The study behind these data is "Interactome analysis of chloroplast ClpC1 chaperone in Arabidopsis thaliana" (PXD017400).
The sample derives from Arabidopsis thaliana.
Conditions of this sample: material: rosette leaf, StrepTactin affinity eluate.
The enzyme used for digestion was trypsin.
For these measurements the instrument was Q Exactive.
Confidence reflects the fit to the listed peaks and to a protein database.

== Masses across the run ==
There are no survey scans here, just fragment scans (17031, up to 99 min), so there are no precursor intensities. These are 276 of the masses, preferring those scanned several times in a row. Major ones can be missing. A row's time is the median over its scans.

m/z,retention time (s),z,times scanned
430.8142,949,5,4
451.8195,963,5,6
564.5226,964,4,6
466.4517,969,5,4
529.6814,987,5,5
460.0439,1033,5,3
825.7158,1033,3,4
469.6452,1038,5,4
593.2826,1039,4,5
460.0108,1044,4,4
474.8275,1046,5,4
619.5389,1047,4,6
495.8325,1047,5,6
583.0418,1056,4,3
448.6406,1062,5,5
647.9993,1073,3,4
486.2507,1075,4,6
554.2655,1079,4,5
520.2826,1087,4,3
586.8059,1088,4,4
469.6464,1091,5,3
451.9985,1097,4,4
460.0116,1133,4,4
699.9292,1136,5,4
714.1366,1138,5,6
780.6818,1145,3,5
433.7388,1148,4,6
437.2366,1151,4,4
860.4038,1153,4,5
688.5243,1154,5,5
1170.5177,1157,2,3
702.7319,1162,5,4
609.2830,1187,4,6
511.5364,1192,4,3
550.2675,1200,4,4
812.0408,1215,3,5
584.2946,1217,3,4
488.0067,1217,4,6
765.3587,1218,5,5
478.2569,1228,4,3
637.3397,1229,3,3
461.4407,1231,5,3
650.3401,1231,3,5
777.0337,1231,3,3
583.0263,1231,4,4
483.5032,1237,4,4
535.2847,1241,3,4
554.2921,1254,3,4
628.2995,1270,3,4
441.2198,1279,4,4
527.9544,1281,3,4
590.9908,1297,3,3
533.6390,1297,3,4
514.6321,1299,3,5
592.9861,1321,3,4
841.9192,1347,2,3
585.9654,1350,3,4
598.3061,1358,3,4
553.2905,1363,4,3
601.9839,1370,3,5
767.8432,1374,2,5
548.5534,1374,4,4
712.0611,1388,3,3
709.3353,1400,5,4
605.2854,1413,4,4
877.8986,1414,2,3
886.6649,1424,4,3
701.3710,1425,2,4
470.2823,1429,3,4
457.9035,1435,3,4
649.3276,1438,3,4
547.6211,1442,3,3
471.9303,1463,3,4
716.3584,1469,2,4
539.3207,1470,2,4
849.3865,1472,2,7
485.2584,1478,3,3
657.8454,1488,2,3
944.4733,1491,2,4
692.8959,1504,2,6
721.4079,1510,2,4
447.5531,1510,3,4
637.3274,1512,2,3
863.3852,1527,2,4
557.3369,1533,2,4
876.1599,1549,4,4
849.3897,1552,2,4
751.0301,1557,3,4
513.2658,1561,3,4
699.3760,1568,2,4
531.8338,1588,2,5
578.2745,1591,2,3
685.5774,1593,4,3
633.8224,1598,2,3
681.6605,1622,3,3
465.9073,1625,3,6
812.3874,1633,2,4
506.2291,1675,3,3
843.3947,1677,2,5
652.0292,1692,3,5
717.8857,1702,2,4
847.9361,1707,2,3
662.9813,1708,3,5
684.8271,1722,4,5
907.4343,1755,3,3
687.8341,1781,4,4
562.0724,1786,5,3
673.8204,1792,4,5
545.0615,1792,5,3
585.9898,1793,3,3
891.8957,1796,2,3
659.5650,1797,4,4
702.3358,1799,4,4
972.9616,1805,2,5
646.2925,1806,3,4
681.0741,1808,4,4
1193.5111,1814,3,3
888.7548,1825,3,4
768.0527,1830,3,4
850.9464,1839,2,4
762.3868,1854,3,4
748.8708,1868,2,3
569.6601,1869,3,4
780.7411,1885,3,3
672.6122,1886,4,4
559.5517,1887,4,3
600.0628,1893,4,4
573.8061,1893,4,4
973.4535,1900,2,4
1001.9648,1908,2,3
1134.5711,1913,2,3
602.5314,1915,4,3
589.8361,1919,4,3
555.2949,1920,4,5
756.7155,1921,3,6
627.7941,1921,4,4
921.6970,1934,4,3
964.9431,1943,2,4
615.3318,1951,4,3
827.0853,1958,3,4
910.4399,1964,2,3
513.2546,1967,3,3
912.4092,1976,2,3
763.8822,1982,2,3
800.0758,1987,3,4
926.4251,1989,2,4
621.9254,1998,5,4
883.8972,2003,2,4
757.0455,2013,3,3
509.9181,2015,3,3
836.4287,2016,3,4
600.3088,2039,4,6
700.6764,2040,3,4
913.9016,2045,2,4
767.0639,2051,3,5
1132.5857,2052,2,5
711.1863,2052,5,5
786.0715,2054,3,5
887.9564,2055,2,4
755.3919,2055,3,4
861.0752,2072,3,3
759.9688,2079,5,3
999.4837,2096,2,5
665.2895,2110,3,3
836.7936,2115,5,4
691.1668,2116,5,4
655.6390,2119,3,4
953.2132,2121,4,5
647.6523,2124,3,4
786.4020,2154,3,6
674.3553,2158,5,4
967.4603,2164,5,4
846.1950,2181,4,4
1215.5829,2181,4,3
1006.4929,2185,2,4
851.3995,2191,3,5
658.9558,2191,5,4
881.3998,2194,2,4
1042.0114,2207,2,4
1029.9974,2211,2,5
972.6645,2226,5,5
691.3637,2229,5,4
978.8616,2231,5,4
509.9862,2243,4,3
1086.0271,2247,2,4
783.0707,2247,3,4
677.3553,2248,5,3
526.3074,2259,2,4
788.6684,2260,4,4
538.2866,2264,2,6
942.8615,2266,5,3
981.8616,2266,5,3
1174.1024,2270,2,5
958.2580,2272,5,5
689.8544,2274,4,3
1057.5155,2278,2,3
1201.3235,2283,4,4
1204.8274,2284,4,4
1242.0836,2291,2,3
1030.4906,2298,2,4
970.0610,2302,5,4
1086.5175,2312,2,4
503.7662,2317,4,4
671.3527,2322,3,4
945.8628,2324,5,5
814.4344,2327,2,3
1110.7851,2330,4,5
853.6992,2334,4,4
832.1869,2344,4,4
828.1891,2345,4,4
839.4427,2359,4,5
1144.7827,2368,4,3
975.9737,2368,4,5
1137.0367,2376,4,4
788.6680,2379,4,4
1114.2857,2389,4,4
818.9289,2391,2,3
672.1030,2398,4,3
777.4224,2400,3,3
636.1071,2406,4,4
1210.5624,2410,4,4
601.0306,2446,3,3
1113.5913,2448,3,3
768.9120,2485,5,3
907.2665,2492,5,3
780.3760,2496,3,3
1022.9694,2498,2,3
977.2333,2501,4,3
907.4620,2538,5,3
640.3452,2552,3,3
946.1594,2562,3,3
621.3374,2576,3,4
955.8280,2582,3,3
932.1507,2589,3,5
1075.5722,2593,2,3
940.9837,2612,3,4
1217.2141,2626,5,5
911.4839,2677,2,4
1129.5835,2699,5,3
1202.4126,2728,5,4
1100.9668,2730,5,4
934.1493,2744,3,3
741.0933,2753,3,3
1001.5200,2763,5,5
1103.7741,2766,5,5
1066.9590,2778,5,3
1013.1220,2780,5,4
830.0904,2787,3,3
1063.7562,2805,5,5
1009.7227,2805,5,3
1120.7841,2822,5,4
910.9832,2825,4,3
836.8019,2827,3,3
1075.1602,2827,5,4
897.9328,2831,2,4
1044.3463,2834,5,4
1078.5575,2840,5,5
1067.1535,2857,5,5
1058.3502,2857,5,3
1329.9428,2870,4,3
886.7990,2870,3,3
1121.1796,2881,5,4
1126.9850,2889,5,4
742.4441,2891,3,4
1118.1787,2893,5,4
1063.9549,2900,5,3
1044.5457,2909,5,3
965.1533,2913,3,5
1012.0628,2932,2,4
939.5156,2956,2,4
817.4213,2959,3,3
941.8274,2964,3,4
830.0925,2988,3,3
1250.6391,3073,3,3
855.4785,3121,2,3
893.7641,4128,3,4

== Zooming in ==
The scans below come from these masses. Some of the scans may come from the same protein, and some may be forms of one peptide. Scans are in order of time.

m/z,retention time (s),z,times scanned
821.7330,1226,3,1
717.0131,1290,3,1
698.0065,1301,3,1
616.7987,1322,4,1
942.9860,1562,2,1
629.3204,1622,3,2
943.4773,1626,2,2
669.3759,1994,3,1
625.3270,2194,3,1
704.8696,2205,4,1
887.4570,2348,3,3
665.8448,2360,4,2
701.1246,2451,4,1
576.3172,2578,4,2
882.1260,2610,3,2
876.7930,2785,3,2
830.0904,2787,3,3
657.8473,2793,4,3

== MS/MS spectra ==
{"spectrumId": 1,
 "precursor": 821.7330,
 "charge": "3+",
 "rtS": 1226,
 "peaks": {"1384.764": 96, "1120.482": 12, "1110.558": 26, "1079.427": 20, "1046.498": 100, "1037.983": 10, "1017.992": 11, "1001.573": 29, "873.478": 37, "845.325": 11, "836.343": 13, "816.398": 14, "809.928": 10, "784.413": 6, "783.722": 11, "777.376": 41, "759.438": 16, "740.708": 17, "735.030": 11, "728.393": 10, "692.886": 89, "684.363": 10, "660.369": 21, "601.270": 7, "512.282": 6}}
Peptide candidates: {"DQKGGDEDYAPGTQKNVSGEVIR": "90%"}
Labelled peaks: y6 660.369; y7 759.438; y8 873.478; y9 1001.573; y13 1384.764; y13^2 692.886; y14^2 728.393; y15^2 809.928; y19^2 1017.992; y20^2 1046.498; y21^2 1110.558; b8 845.325; b10 1079.427; y13-NH3^2 684.363; y20-NH3^2 1037.983; internal-PGTQK 512.282

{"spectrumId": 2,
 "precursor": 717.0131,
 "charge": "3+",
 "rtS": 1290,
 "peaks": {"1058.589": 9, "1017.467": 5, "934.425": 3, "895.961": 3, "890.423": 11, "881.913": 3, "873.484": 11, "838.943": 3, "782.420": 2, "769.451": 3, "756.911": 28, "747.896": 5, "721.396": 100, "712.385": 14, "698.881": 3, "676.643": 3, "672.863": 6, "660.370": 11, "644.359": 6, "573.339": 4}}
Peptide candidates: {"GGDEDYAPGTQK(cam)NVSGEVIR": "40%"}
Labelled peaks: y5 573.339; y6 660.370; y8 873.484; y9 1058.589; y11^2 644.359; y12^2 672.863; y13^2 721.396; y14^2 756.911; y16^2 895.961; y13-H2O^2 712.385

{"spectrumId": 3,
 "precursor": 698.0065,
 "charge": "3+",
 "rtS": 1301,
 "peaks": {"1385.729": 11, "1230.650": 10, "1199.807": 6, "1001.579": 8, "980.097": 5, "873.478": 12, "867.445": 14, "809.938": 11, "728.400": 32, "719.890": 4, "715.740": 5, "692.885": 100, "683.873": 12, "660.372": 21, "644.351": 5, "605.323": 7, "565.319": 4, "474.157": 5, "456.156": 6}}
Compared with scan 1, the neutral mass is about 371.18 Da lighter. Recurring here: scan 1's y6, y8, y9, y13^2, y14^2 and y15^2.
Peptide candidates: {"GGDEDYAPGTQKNVSGEVIR": "90%"}
Labelled peaks: y6 660.372; y8 873.478; y9 1001.579; y10^2 565.319; y12^2 644.351; y13^2 692.885; y14^2 728.400; y15^2 809.938; y16^2 867.445; y13-H2O^2 683.873; y14-NH3^2 719.890

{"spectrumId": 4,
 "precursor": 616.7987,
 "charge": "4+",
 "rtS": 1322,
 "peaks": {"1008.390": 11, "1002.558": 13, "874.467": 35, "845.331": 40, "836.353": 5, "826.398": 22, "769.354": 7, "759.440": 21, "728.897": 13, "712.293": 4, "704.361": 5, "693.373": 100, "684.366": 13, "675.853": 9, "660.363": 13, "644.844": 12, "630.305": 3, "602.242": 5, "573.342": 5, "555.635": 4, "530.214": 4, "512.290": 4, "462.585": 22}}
Relative to scan 1, this peptide measures about 0.99 Da heavier. The peaks in common include that scan's b8, y6 and y7. Shifted by that mass, divided by the ion's charge: that scan's y8 to 874.467, y9 to 1002.558, y13^2 to 693.373, y14^2 to 728.897.
Peptide candidates: {"DQKGGDEDYAPGTQKN(deam)VSGEVIR": "90%"}
Labelled peaks: y5 573.342; y6 660.363; y7 759.440; y8 874.467; y9 1002.558; y12^2 644.844; y13^2 693.373; y13^3 462.585; y14^2 728.897; b8 845.331; b9 1008.390; y13-H2O^2 684.366; b7-H2O 712.293

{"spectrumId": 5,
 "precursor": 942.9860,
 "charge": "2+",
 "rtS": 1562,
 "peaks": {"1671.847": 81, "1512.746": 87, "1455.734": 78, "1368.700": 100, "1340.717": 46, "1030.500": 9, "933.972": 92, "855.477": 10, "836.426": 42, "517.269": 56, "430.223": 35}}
Peptide candidates: {"NVSGEVIRWNNVSGPEK": "90%"}
Labelled peaks: y4 430.223; y5 517.269; y9 1030.500; y15 1671.847; y15^2 836.426; b8 855.477; b12 1368.700; b13 1455.734; b14 1512.746; precursor-H2O^2 933.972

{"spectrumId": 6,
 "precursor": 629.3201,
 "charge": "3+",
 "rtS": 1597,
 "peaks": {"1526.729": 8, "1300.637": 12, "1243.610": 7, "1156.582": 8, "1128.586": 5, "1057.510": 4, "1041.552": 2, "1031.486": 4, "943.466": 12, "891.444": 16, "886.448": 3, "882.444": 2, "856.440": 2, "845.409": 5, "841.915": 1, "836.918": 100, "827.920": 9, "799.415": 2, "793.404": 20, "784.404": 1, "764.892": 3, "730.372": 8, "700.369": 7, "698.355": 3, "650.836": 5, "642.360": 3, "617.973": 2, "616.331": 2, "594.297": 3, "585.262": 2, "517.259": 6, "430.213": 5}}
Compared with scan 5, the neutral mass is about 0.98 Da heavier. Shared peaks include scan 5's y5. Shifted by that mass, divided by the ion's charge: scan 5's y9 to 1031.486, y15^2 to 836.918.
Peptide candidates: {"NVSGEVIRWN(deam)NVSGPEK": "98%"}
Labelled peaks: y5 517.259; y6 616.331; y7 730.372; y8 845.409; y9 1031.486; y10^2 594.297; y11^2 650.836; y12^2 700.369; y13^2 764.892; y14^2 793.404; y15^2 836.918; y16^2 886.448; b9 1041.552; b10 1156.582; y14-H2O^2 784.404; y15-H2O^2 827.920; a10 1128.586

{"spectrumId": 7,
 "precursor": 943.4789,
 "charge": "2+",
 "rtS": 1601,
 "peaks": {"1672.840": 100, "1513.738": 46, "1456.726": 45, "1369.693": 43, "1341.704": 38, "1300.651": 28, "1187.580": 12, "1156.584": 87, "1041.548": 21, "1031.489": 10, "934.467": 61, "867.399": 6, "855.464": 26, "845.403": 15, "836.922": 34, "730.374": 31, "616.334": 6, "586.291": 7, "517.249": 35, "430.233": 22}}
The same neutral mass as scan 6, at another charge and at about the same time. The peaks in common include that scan's b9, b10, y6, y7, y8, y9 and y15^2.
Peptide candidates: {"NVSGEVIRWN(deam)NVSGPEK": "99%"}
Labelled peaks: y4 430.233; y6 616.334; y7 730.374; y8 845.403; y9 1031.489; y10 1187.580; y11 1300.651; y15 1672.840; y15^2 836.922; b6 586.291; b8 855.464; b9 1041.548; b10 1156.584; b12 1369.693; b13 1456.726; b14 1513.738; a12 1341.704; precursor-H2O^2 934.467

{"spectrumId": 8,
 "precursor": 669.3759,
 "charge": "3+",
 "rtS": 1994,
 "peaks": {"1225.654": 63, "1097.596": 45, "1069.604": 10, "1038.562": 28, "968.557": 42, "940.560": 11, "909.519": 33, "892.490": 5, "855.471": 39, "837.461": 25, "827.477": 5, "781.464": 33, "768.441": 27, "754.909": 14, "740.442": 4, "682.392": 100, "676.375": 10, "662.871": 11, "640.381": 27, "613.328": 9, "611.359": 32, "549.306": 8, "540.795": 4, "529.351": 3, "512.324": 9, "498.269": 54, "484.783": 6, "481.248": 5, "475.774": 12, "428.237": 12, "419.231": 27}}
Peptide candidates: {"RLELQQSLEQVALPEPR": "99%"}
Labelled peaks: y4 498.269; y5 611.359; y6 682.392; y7 781.464; y8 909.519; y9 1038.562; b4 512.324; b5 640.381; b6 768.441; b7 855.471; b7^2 428.237; b8 968.557; b8^2 484.783; b9 1097.596; b9^2 549.306; b10 1225.654; b10^2 613.328; b11^2 662.871; y4-NH3 481.248; y8-NH3 892.490; b7-H2O 837.461; b7-H2O^2 419.231; b8-H2O^2 475.774; b9-NH3^2 540.795; a6 740.442; a7 827.477; a8 940.560; a9 1069.604

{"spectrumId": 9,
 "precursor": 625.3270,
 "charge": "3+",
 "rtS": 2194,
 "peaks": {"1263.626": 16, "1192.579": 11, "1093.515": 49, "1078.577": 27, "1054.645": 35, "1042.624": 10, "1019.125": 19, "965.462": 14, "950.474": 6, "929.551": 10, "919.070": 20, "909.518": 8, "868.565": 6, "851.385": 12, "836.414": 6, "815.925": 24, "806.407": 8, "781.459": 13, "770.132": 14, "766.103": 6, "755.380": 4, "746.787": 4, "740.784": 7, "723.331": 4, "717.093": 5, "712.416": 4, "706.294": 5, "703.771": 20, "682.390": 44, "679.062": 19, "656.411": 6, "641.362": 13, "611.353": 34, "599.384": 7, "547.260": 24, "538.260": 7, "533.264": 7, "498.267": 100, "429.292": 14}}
Peptide candidates: {"LELQQSLEQVALPEPR with an aluminium ion in place of three protons (+23.958 Da); the site is not settled": "40%"}
Labelled peaks: y4 498.267; y5 611.353; y6 682.390; y7 781.459; y8 909.518; b6 723.331; b7 836.414; b8 965.462; b9 1093.515; b10 1192.579; b11 1263.626; b6-NH3 706.294

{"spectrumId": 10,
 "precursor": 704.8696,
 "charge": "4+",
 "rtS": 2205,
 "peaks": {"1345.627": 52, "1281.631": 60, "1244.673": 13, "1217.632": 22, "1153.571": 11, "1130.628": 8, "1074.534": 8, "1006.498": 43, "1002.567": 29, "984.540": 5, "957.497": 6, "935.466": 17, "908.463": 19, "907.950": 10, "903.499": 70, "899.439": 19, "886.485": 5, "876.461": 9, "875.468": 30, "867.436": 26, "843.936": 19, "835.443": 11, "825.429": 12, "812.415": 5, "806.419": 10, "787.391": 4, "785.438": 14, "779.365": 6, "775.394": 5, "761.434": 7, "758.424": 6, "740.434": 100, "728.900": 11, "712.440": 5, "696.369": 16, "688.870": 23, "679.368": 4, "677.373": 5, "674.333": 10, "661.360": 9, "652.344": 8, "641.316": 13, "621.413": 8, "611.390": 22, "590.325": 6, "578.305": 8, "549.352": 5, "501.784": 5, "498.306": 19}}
Peptide candidates: {"RDILLEYVQNVKPEFM(ox)EM(ox)FVKR": "90%"}
Labelled peaks: y4 549.352; y6 825.429; y10 1345.627; y13^2 843.936; y14^2 907.950; y15^2 957.497; b4 498.306; b5 611.390; b6 740.434; b7 903.499; b8 1002.567; b8^2 501.784; b9 1130.628; b10 1244.673; y5-NH3 679.368; y6-CH4SO 761.434; y10-CH4SO 1281.631; y14-NH3^2 899.439; b8-H2O 984.540; a6 712.440; precursor-CH4SO^4 688.870

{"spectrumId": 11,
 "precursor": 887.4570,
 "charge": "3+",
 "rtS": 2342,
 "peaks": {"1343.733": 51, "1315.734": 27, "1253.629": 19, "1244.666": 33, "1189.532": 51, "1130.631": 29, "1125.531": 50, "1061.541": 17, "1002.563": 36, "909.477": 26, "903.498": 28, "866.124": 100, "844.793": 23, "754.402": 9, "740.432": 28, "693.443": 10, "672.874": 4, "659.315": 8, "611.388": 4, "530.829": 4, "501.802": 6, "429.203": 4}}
Against scan 10, the neutral mass is about 156.10 Da lighter. Recurring here: that scan's b5, b6, b7, b8, b9 and b10. Moved by the same mass: scan 10's y10 to 1189.532 (y9 here).
Peptide candidates: {"RDILLEYVQNVKPEFM(ox)EM(ox)FVK": "90%"}
Labelled peaks: y9 1189.532; y10^2 659.315; b5 611.388; b6 740.432; b7 903.498; b8 1002.563; b9 1130.631; b10 1244.666; b11 1343.733; y9-CH4SO 1125.531; y10-CH4SO 1253.629; a11 1315.734; precursor-CH4SO^3 866.124

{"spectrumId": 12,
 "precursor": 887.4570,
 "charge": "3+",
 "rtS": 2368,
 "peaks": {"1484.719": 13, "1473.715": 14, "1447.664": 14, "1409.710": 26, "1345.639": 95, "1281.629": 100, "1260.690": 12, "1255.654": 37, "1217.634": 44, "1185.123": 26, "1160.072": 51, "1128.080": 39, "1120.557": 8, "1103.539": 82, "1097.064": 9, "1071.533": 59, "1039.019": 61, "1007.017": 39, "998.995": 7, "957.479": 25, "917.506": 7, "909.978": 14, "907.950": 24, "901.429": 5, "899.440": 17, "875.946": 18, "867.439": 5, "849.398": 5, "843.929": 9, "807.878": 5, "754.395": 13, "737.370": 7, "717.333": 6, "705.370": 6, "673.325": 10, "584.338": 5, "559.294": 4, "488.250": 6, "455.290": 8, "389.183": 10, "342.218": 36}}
Compared with scan 10, the neutral mass is about 156.10 Da lighter. Recurring here: scan 10's y10, y13^2, y14^2 and y15^2. Shifted by that mass: scan 10's b5 to 455.290 (b4 here), b6 to 584.338 (b5 here).
Peptide candidates: {"DILLEYVQNVKPEFM(ox)EM(ox)FVKR": "90%"}
Labelled peaks: y10 1345.639; y10^2 673.325; y11 1473.715; y11^2 737.370; y13^2 843.929; y14^2 907.950; y15^2 957.479; y16^2 1039.019; y17^2 1103.539; y18^2 1160.072; b4 455.290; b5 584.338; y10-CH4SO 1281.629; y11-CH4SO^2 705.370; y14-NH3^2 899.440; y16-CH4SO^2 1007.017; y18-CH4SO^2 1128.080; b9-NH3 1071.533; internal-NVK 342.218

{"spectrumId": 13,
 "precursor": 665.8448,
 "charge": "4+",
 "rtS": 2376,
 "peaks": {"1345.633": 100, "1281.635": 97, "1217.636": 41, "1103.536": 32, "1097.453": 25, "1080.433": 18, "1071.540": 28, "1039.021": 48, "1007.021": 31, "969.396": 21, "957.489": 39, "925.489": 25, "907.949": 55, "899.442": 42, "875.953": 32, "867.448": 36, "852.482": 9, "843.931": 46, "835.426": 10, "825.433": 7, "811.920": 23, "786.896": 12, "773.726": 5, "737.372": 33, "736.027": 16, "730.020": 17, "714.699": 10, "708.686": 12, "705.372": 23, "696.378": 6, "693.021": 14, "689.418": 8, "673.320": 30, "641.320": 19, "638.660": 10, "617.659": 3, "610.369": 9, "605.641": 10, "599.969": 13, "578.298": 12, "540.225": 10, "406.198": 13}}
The same neutral mass as scan 12, at another charge and at about the same time. Recurring here: scan 12's y10, y10^2, y11^2, y13^2, y14^2, y15^2, y16^2 and y17^2.
Peptide candidates: {"DILLEYVQNVKPEFM(ox)EM(ox)FVKR": "99%"}
Labelled peaks: y5 696.378; y6 825.433; y10 1345.633; y10^2 673.320; y11^2 737.372; y12^2 786.896; y13^2 843.931; y14^2 907.949; y14^3 605.641; y15^2 957.489; y15^3 638.660; y16^2 1039.021; y16^3 693.021; y17^2 1103.536; y17^3 736.027; y18^3 773.726; y10-CH4SO 1281.635; y10-CH4SO^2 641.320; y11-CH4SO^2 705.372; y13-CH4SO^2 811.920; y14-CH4SO^2 875.953; y14-NH3^2 899.442; y15-CH4SO^2 925.489; y16-CH4SO^2 1007.021; b9-NH3 1071.540; internal-LEY 406.198

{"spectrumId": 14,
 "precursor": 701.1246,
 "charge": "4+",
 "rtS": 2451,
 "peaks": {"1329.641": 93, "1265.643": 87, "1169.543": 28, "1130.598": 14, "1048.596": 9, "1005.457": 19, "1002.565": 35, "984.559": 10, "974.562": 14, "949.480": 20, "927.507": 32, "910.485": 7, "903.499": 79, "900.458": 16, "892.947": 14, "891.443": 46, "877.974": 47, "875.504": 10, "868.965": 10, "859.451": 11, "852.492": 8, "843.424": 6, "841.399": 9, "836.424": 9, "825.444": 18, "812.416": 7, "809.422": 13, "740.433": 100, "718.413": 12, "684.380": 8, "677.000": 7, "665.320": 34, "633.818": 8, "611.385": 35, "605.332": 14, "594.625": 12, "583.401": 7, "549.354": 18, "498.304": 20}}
Peptide candidates: {"RDILLEYVQNVKPEFM(ox)EMFVKR isolated at M+1": "50%", "RDILLEYVQNVKPEFMEM(ox)FVKR isolated at M+1": "40%"}
The site of the modification is ambiguous.
Labelled peaks, taking the likeliest candidate: y4 549.354; y6 809.422; y10 1329.641; y10^2 665.320; y15^2 949.480; b4 498.304; b5 611.385; b6 740.433; b7 903.499; b8 1002.565; b9 1130.598; y10-CH4SO 1265.643; y14-NH3^2 891.443; b8-H2O 984.559; a7 875.504; a8 974.562

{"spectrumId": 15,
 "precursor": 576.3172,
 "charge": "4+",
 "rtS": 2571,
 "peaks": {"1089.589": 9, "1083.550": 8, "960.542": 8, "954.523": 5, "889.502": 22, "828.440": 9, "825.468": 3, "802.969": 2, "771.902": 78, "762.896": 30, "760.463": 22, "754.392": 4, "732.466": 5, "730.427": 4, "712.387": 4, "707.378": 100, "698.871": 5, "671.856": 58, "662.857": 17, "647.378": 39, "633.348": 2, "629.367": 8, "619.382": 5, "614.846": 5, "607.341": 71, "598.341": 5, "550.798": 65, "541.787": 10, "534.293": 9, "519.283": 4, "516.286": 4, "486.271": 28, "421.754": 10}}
Peptide candidates: {"KYIELLEAEIEELNRQVGR": "99%"}
Labelled peaks: y7^2 421.754; y8^2 486.271; y9^2 550.798; y10^2 607.341; y11^2 671.856; y12^2 707.378; y13^2 771.902; y14^2 828.440; y16^3 633.348; b4 534.293; b5 647.378; b6 760.463; b7 889.502; b8 960.542; b9 1089.589; y5-NH3 598.341; y6-NH3 712.387; y7-NH3 825.468; y8-NH3 954.523; y9-NH3 1083.550; y9-H2O^2 541.787; y11-H2O^2 662.857; y12-NH3^2 698.871; y13-H2O^2 762.896; b4-H2O 516.286; b5-H2O 629.367; a5 619.382; a6 732.466; internal-YIEL 519.283

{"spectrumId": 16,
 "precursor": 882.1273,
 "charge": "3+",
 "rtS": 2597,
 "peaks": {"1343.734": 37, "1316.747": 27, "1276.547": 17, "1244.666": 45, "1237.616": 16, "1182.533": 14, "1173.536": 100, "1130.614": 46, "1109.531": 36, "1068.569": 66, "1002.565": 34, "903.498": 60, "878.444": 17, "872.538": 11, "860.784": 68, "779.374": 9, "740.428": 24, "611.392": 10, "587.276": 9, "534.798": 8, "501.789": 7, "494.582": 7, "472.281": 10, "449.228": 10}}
Against scan 11, this peptide measures about 15.99 Da lighter. Shared peaks include scan 11's b5, b6, b7, b8, b9, b10 and b11. Shifted by that mass: scan 11's y9 to 1173.536.
Peptide candidates: {"RDILLEYVQNVKPEFM(ox)EMFVK": "50%", "RDILLEYVQNVKPEFMEM(ox)FVK": "40%"}
The site of the modification is ambiguous.
Labelled peaks, taking the likeliest candidate: y9 1173.536; y9^2 587.276; b5 611.392; b6 740.428; b7 903.498; b8 1002.565; b8^2 501.789; b9 1130.614; b10 1244.666; b11 1343.734; y9-CH4SO 1109.531

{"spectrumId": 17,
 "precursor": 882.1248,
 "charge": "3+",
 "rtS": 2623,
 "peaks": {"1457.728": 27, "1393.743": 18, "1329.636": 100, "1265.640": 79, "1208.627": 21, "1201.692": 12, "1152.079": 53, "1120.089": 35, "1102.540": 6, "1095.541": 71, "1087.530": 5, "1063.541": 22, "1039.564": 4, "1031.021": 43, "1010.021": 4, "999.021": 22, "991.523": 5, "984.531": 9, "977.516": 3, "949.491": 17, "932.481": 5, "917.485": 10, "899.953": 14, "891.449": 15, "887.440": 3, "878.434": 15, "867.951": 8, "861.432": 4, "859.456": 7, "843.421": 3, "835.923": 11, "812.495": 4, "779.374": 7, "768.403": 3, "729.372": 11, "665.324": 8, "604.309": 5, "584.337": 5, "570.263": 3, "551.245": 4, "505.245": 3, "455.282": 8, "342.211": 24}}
Compared with scan 12, the neutral mass is about 16.00 Da lighter. Recurring here: that scan's b4 and b5. Moved by the same mass, divided by the ion's charge: that scan's y10 to 1329.636, y10^2 to 665.324, y11 to 1457.728, y11^2 to 729.372, y13^2 to 835.923.
Peptide candidates: {"DILLEYVQNVKPEFM(ox)EMFVKR": "55%", "DILLEYVQNVKPEFMEM(ox)FVKR": "35%"}
The site of the modification is ambiguous.
Labelled peaks, taking the likeliest candidate: y10 1329.636; y10^2 665.324; y11 1457.728; y11^2 729.372; y13^2 835.923; y14^2 899.953; y15^2 949.491; y16^2 1031.021; y17^2 1095.541; y18^2 1152.079; y19^2 1208.627; b4 455.282; b5 584.337; y10-CH4SO 1265.640; y14-CH4SO^2 867.951; y14-NH3^2 891.449; y15-CH4SO^2 917.485; y16-CH4SO^2 999.021; y17-CH4SO^2 1063.541; y18-CH4SO^2 1120.089; internal-YVQN 505.245

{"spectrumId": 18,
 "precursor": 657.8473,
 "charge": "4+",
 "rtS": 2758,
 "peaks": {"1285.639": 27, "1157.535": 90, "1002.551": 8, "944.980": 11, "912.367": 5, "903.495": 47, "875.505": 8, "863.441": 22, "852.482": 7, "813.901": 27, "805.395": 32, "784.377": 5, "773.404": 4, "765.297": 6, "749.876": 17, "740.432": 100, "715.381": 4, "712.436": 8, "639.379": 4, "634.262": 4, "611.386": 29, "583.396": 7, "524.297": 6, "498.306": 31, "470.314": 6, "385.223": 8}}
Against scan 11, this peptide measures about 31.99 Da lighter. The peaks in common include scan 11's b5, b6, b7 and b8. Shifted by that mass: that scan's y9 to 1157.535.
Peptide candidates: {"RDILLEYVQNVKPEFMEMFVK": "99%"}
Labelled peaks: y4 524.297; y6 784.377; y9 1157.535; y10 1285.639; y12^2 749.876; y13^2 813.901; y14^2 863.441; y15^2 944.980; b3 385.223; b4 498.306; b5 611.386; b6 740.432; b7 903.495; b8 1002.551; y13-NH3^2 805.395; a5 583.396; a6 712.436; a7 875.505; internal-PEFMEM 765.297

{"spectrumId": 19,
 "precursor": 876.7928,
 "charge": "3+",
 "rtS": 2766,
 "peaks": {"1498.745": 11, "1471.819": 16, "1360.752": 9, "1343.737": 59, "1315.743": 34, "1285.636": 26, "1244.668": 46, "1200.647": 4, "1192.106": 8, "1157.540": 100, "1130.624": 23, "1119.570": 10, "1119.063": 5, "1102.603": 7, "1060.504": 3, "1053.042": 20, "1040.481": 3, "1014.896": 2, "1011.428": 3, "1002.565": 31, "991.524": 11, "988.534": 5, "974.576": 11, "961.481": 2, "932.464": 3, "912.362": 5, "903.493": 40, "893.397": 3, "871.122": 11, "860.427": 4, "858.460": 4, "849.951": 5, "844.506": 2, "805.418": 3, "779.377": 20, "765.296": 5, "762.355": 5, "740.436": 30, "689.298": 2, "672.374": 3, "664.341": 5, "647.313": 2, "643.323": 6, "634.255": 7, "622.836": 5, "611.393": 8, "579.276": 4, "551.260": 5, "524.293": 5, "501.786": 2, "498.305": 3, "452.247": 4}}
Same neutral mass as scan 18, in a different charge state and at about the same time. The peaks in common include that scan's b4, b5, b6, b7, b8, y4, y9 and y10.
Peptide candidates: {"RDILLEYVQNVKPEFMEMFVK": "99%"}
Labelled peaks: y4 524.293; y9 1157.540; y9^2 579.276; y10 1285.636; y10^2 643.323; y12 1498.745; b4 498.305; b5 611.393; b6 740.436; b7 903.493; b7^2 452.247; b8 1002.565; b8^2 501.786; b9 1130.624; b10 1244.668; b10^2 622.836; b11 1343.737; b11^2 672.374; b12 1471.819; b16^2 988.534; b17^2 1053.042; b19^2 1192.106; a8 974.576; a11 1315.743; precursor-NH3^3 871.122; internal-PEFME 634.255; internal-PEFMEM 765.296

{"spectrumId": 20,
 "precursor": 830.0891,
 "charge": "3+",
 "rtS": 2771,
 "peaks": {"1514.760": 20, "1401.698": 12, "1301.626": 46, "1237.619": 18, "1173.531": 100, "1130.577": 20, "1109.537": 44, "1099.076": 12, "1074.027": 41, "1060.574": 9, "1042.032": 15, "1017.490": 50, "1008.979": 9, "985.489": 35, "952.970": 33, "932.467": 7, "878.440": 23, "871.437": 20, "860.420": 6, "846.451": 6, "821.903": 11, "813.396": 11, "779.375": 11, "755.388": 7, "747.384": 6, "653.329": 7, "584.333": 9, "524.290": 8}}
Relative to scan 12, the neutral mass is about 172.10 Da lighter. Recurring here: scan 12's b5. Shifted by that mass, divided by the ion's charge: that scan's y10 to 1173.531 (y9 here), y11 to 1301.626 (y10 here), y14^2 to 821.903 (y13^2 here), y15^2 to 871.437 (y14^2 here), y16^2 to 952.970 (y15^2 here).
Peptide candidates: {"DILLEYVQNVKPEFM(ox)EMFVK": "98%"}
Labelled peaks: y4 524.290; y5 653.329; y9 1173.531; y10 1301.626; y12 1514.760; y13^2 821.903; y14^2 871.437; y15^2 952.970; y16^2 1017.490; y17^2 1074.027; y18^2 1130.577; b5 584.333; b6 747.384; b7 846.451; y9-CH4SO 1109.537; y13-NH3^2 813.396; y16-CH4SO^2 985.489; y16-NH3^2 1008.979; y17-CH4SO^2 1042.032

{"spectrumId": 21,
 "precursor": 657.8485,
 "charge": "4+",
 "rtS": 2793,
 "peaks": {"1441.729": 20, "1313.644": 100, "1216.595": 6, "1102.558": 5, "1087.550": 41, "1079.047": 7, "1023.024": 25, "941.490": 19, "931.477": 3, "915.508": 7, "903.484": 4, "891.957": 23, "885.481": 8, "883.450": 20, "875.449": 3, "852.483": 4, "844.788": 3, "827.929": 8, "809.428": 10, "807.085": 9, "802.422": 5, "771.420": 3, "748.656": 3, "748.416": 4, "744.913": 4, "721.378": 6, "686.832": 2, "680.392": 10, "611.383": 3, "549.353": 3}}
Compared with scan 12, this peptide measures about 31.98 Da lighter. Moved by the same mass, divided by the ion's charge: scan 12's y10 to 1313.644, y11 to 1441.729, y11^2 to 721.378, y13^2 to 827.929, y14^2 to 891.957.
Peptide candidates: {"DILLEYVQNVKPEFMEMFVKR": "99%"}
Labelled peaks: y4 549.353; y5 680.392; y6 809.428; y8 1087.550; y9 1216.595; y10 1313.644; y11 1441.729; y11^2 721.378; y13^2 827.929; y14^2 891.957; y15^2 941.490; y16^2 1023.024; b13^2 771.420; y14-NH3^2 883.450; y17-NH3^2 1079.047

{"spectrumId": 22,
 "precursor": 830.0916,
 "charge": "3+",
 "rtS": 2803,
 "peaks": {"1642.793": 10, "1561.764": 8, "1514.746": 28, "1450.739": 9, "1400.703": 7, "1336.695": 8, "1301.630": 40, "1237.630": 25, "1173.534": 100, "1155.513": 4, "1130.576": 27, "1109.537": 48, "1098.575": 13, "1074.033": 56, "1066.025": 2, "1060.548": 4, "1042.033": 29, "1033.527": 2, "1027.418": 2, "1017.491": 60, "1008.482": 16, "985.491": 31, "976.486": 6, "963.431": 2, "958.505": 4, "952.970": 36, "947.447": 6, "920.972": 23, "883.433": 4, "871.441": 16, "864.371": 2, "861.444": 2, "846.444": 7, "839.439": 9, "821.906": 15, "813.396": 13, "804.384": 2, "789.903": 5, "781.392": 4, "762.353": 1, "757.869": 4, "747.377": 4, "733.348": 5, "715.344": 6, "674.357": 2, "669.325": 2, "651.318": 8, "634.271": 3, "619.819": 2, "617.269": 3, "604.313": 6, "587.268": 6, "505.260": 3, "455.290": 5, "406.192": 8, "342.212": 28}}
The same precursor as scan 20. A modification may sit on another residue here, which would move the fragments between the two sites. The peaks in common include that scan's y10, y12, y13^2, y14^2, y15^2, y16^2, y17^2 and y18^2.
Peptide candidates: {"DILLEYVQNVKPEFMEM(ox)FVK": "80%", "DILLEYVQNVKPEFM(ox)EMFVK": "20%"}
The site of the modification is ambiguous.
Labelled peaks, taking the likeliest candidate: y5 669.325; y7 947.447; y9 1173.534; y9^2 587.268; y10 1301.630; y10^2 651.318; y11 1400.703; y12 1514.746; y12^2 757.869; y13 1642.793; y13^2 821.906; y14^2 871.441; y15^2 952.970; y16^2 1017.491; y17^2 1074.033; y18^2 1130.576; b4 455.290; y9-CH4SO 1109.537; y9-H2O 1155.513; y10-CH4SO 1237.630; y11-CH4SO 1336.695; y12-CH4SO 1450.739; y13-CH4SO^2 789.903; y13-NH3^2 813.396; y14-CH4SO^2 839.439; y15-CH4SO^2 920.972; y16-CH4SO^2 985.491; y16-H2O^2 1008.482; y17-CH4SO^2 1042.033; y18-CH4SO^2 1098.575; internal-NVK 342.212

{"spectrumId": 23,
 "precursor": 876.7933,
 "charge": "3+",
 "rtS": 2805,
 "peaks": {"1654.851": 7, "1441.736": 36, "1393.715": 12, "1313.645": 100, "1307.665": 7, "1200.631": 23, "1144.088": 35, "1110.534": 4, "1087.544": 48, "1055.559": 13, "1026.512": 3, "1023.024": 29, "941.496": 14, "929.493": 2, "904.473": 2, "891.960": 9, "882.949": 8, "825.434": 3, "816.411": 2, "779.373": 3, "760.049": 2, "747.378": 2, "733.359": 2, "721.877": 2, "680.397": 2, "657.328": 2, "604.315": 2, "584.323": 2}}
Same neutral mass as scan 21, in a different charge state and at about the same time. Recurring here: that scan's y5, y8, y10, y11, y14^2, y15^2 and y16^2.
Peptide candidates: {"DILLEYVQNVKPEFMEMFVKR": "99%"}
Labelled peaks: y5 680.397; y8 1087.544; y10 1313.645; y10^2 657.328; y11 1441.736; y13 1654.851; y14^2 891.960; y15^2 941.496; y16^2 1023.024; y18^2 1144.088; y19^2 1200.631; y14-H2O^2 882.949

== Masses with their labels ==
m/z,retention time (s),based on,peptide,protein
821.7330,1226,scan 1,DQKGGDEDYAPGTQKNVSGEVIR,F24D7.19
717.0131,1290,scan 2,GGDEDYAPGTQK(cam)NVSGEVIR (only a guess),"F24D7.19, if the peptide is right"
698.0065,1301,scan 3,GGDEDYAPGTQKNVSGEVIR,F24D7.19
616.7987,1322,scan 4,DQKGGDEDYAPGTQKN(deam)VSGEVIR,F24D7.19
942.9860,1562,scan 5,NVSGEVIRWNNVSGPEK,F24D7.19
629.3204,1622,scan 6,NVSGEVIRWN(deam)NVSGPEK,F24D7.19
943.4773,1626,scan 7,NVSGEVIRWN(deam)NVSGPEK,F24D7.19
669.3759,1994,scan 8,RLELQQSLEQVALPEPR,F24D7.19
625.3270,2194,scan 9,"LELQQSLEQVALPEPR, carrying an aluminium ion in place of three protons (+23.958 Da) at an undetermined site (only a guess)","F24D7.19, if the peptide is right"
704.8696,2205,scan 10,RDILLEYVQNVKPEFM(ox)EM(ox)FVKR,F24D7.19
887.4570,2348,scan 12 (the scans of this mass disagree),DILLEYVQNVKPEFM(ox)EM(ox)FVKR,F24D7.19
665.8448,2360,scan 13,DILLEYVQNVKPEFM(ox)EM(ox)FVKR,F24D7.19
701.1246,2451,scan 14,RDILLEYVQNVKPEFM(ox)EMFVKR isolated at M+1 (site uncertain),F24D7.19
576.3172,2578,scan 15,KYIELLEAEIEELNRQVGR,F24D7.19
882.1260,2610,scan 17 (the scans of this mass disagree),DILLEYVQNVKPEFM(ox)EMFVKR (site uncertain),F24D7.19
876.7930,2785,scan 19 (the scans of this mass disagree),RDILLEYVQNVKPEFMEMFVK,F24D7.19
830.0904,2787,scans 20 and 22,DILLEYVQNVKPEFM(ox)EMFVK,F24D7.19
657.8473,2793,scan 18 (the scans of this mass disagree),RDILLEYVQNVKPEFMEMFVK,F24D7.19

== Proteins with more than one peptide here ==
- Scans 1, 3, 4, 5, 6, 7, 8, 10, 11, 12, 13, 14, 15, 16, 17, 18, 19, 20, 21, 22 and 23: 9 peptides of At1g63610 (F24D7.19, Q9CAC8). These scans cover residues 86-107, 163-211 and 216-234 of its 340 residues. Scans 2 and 9 may belong here too.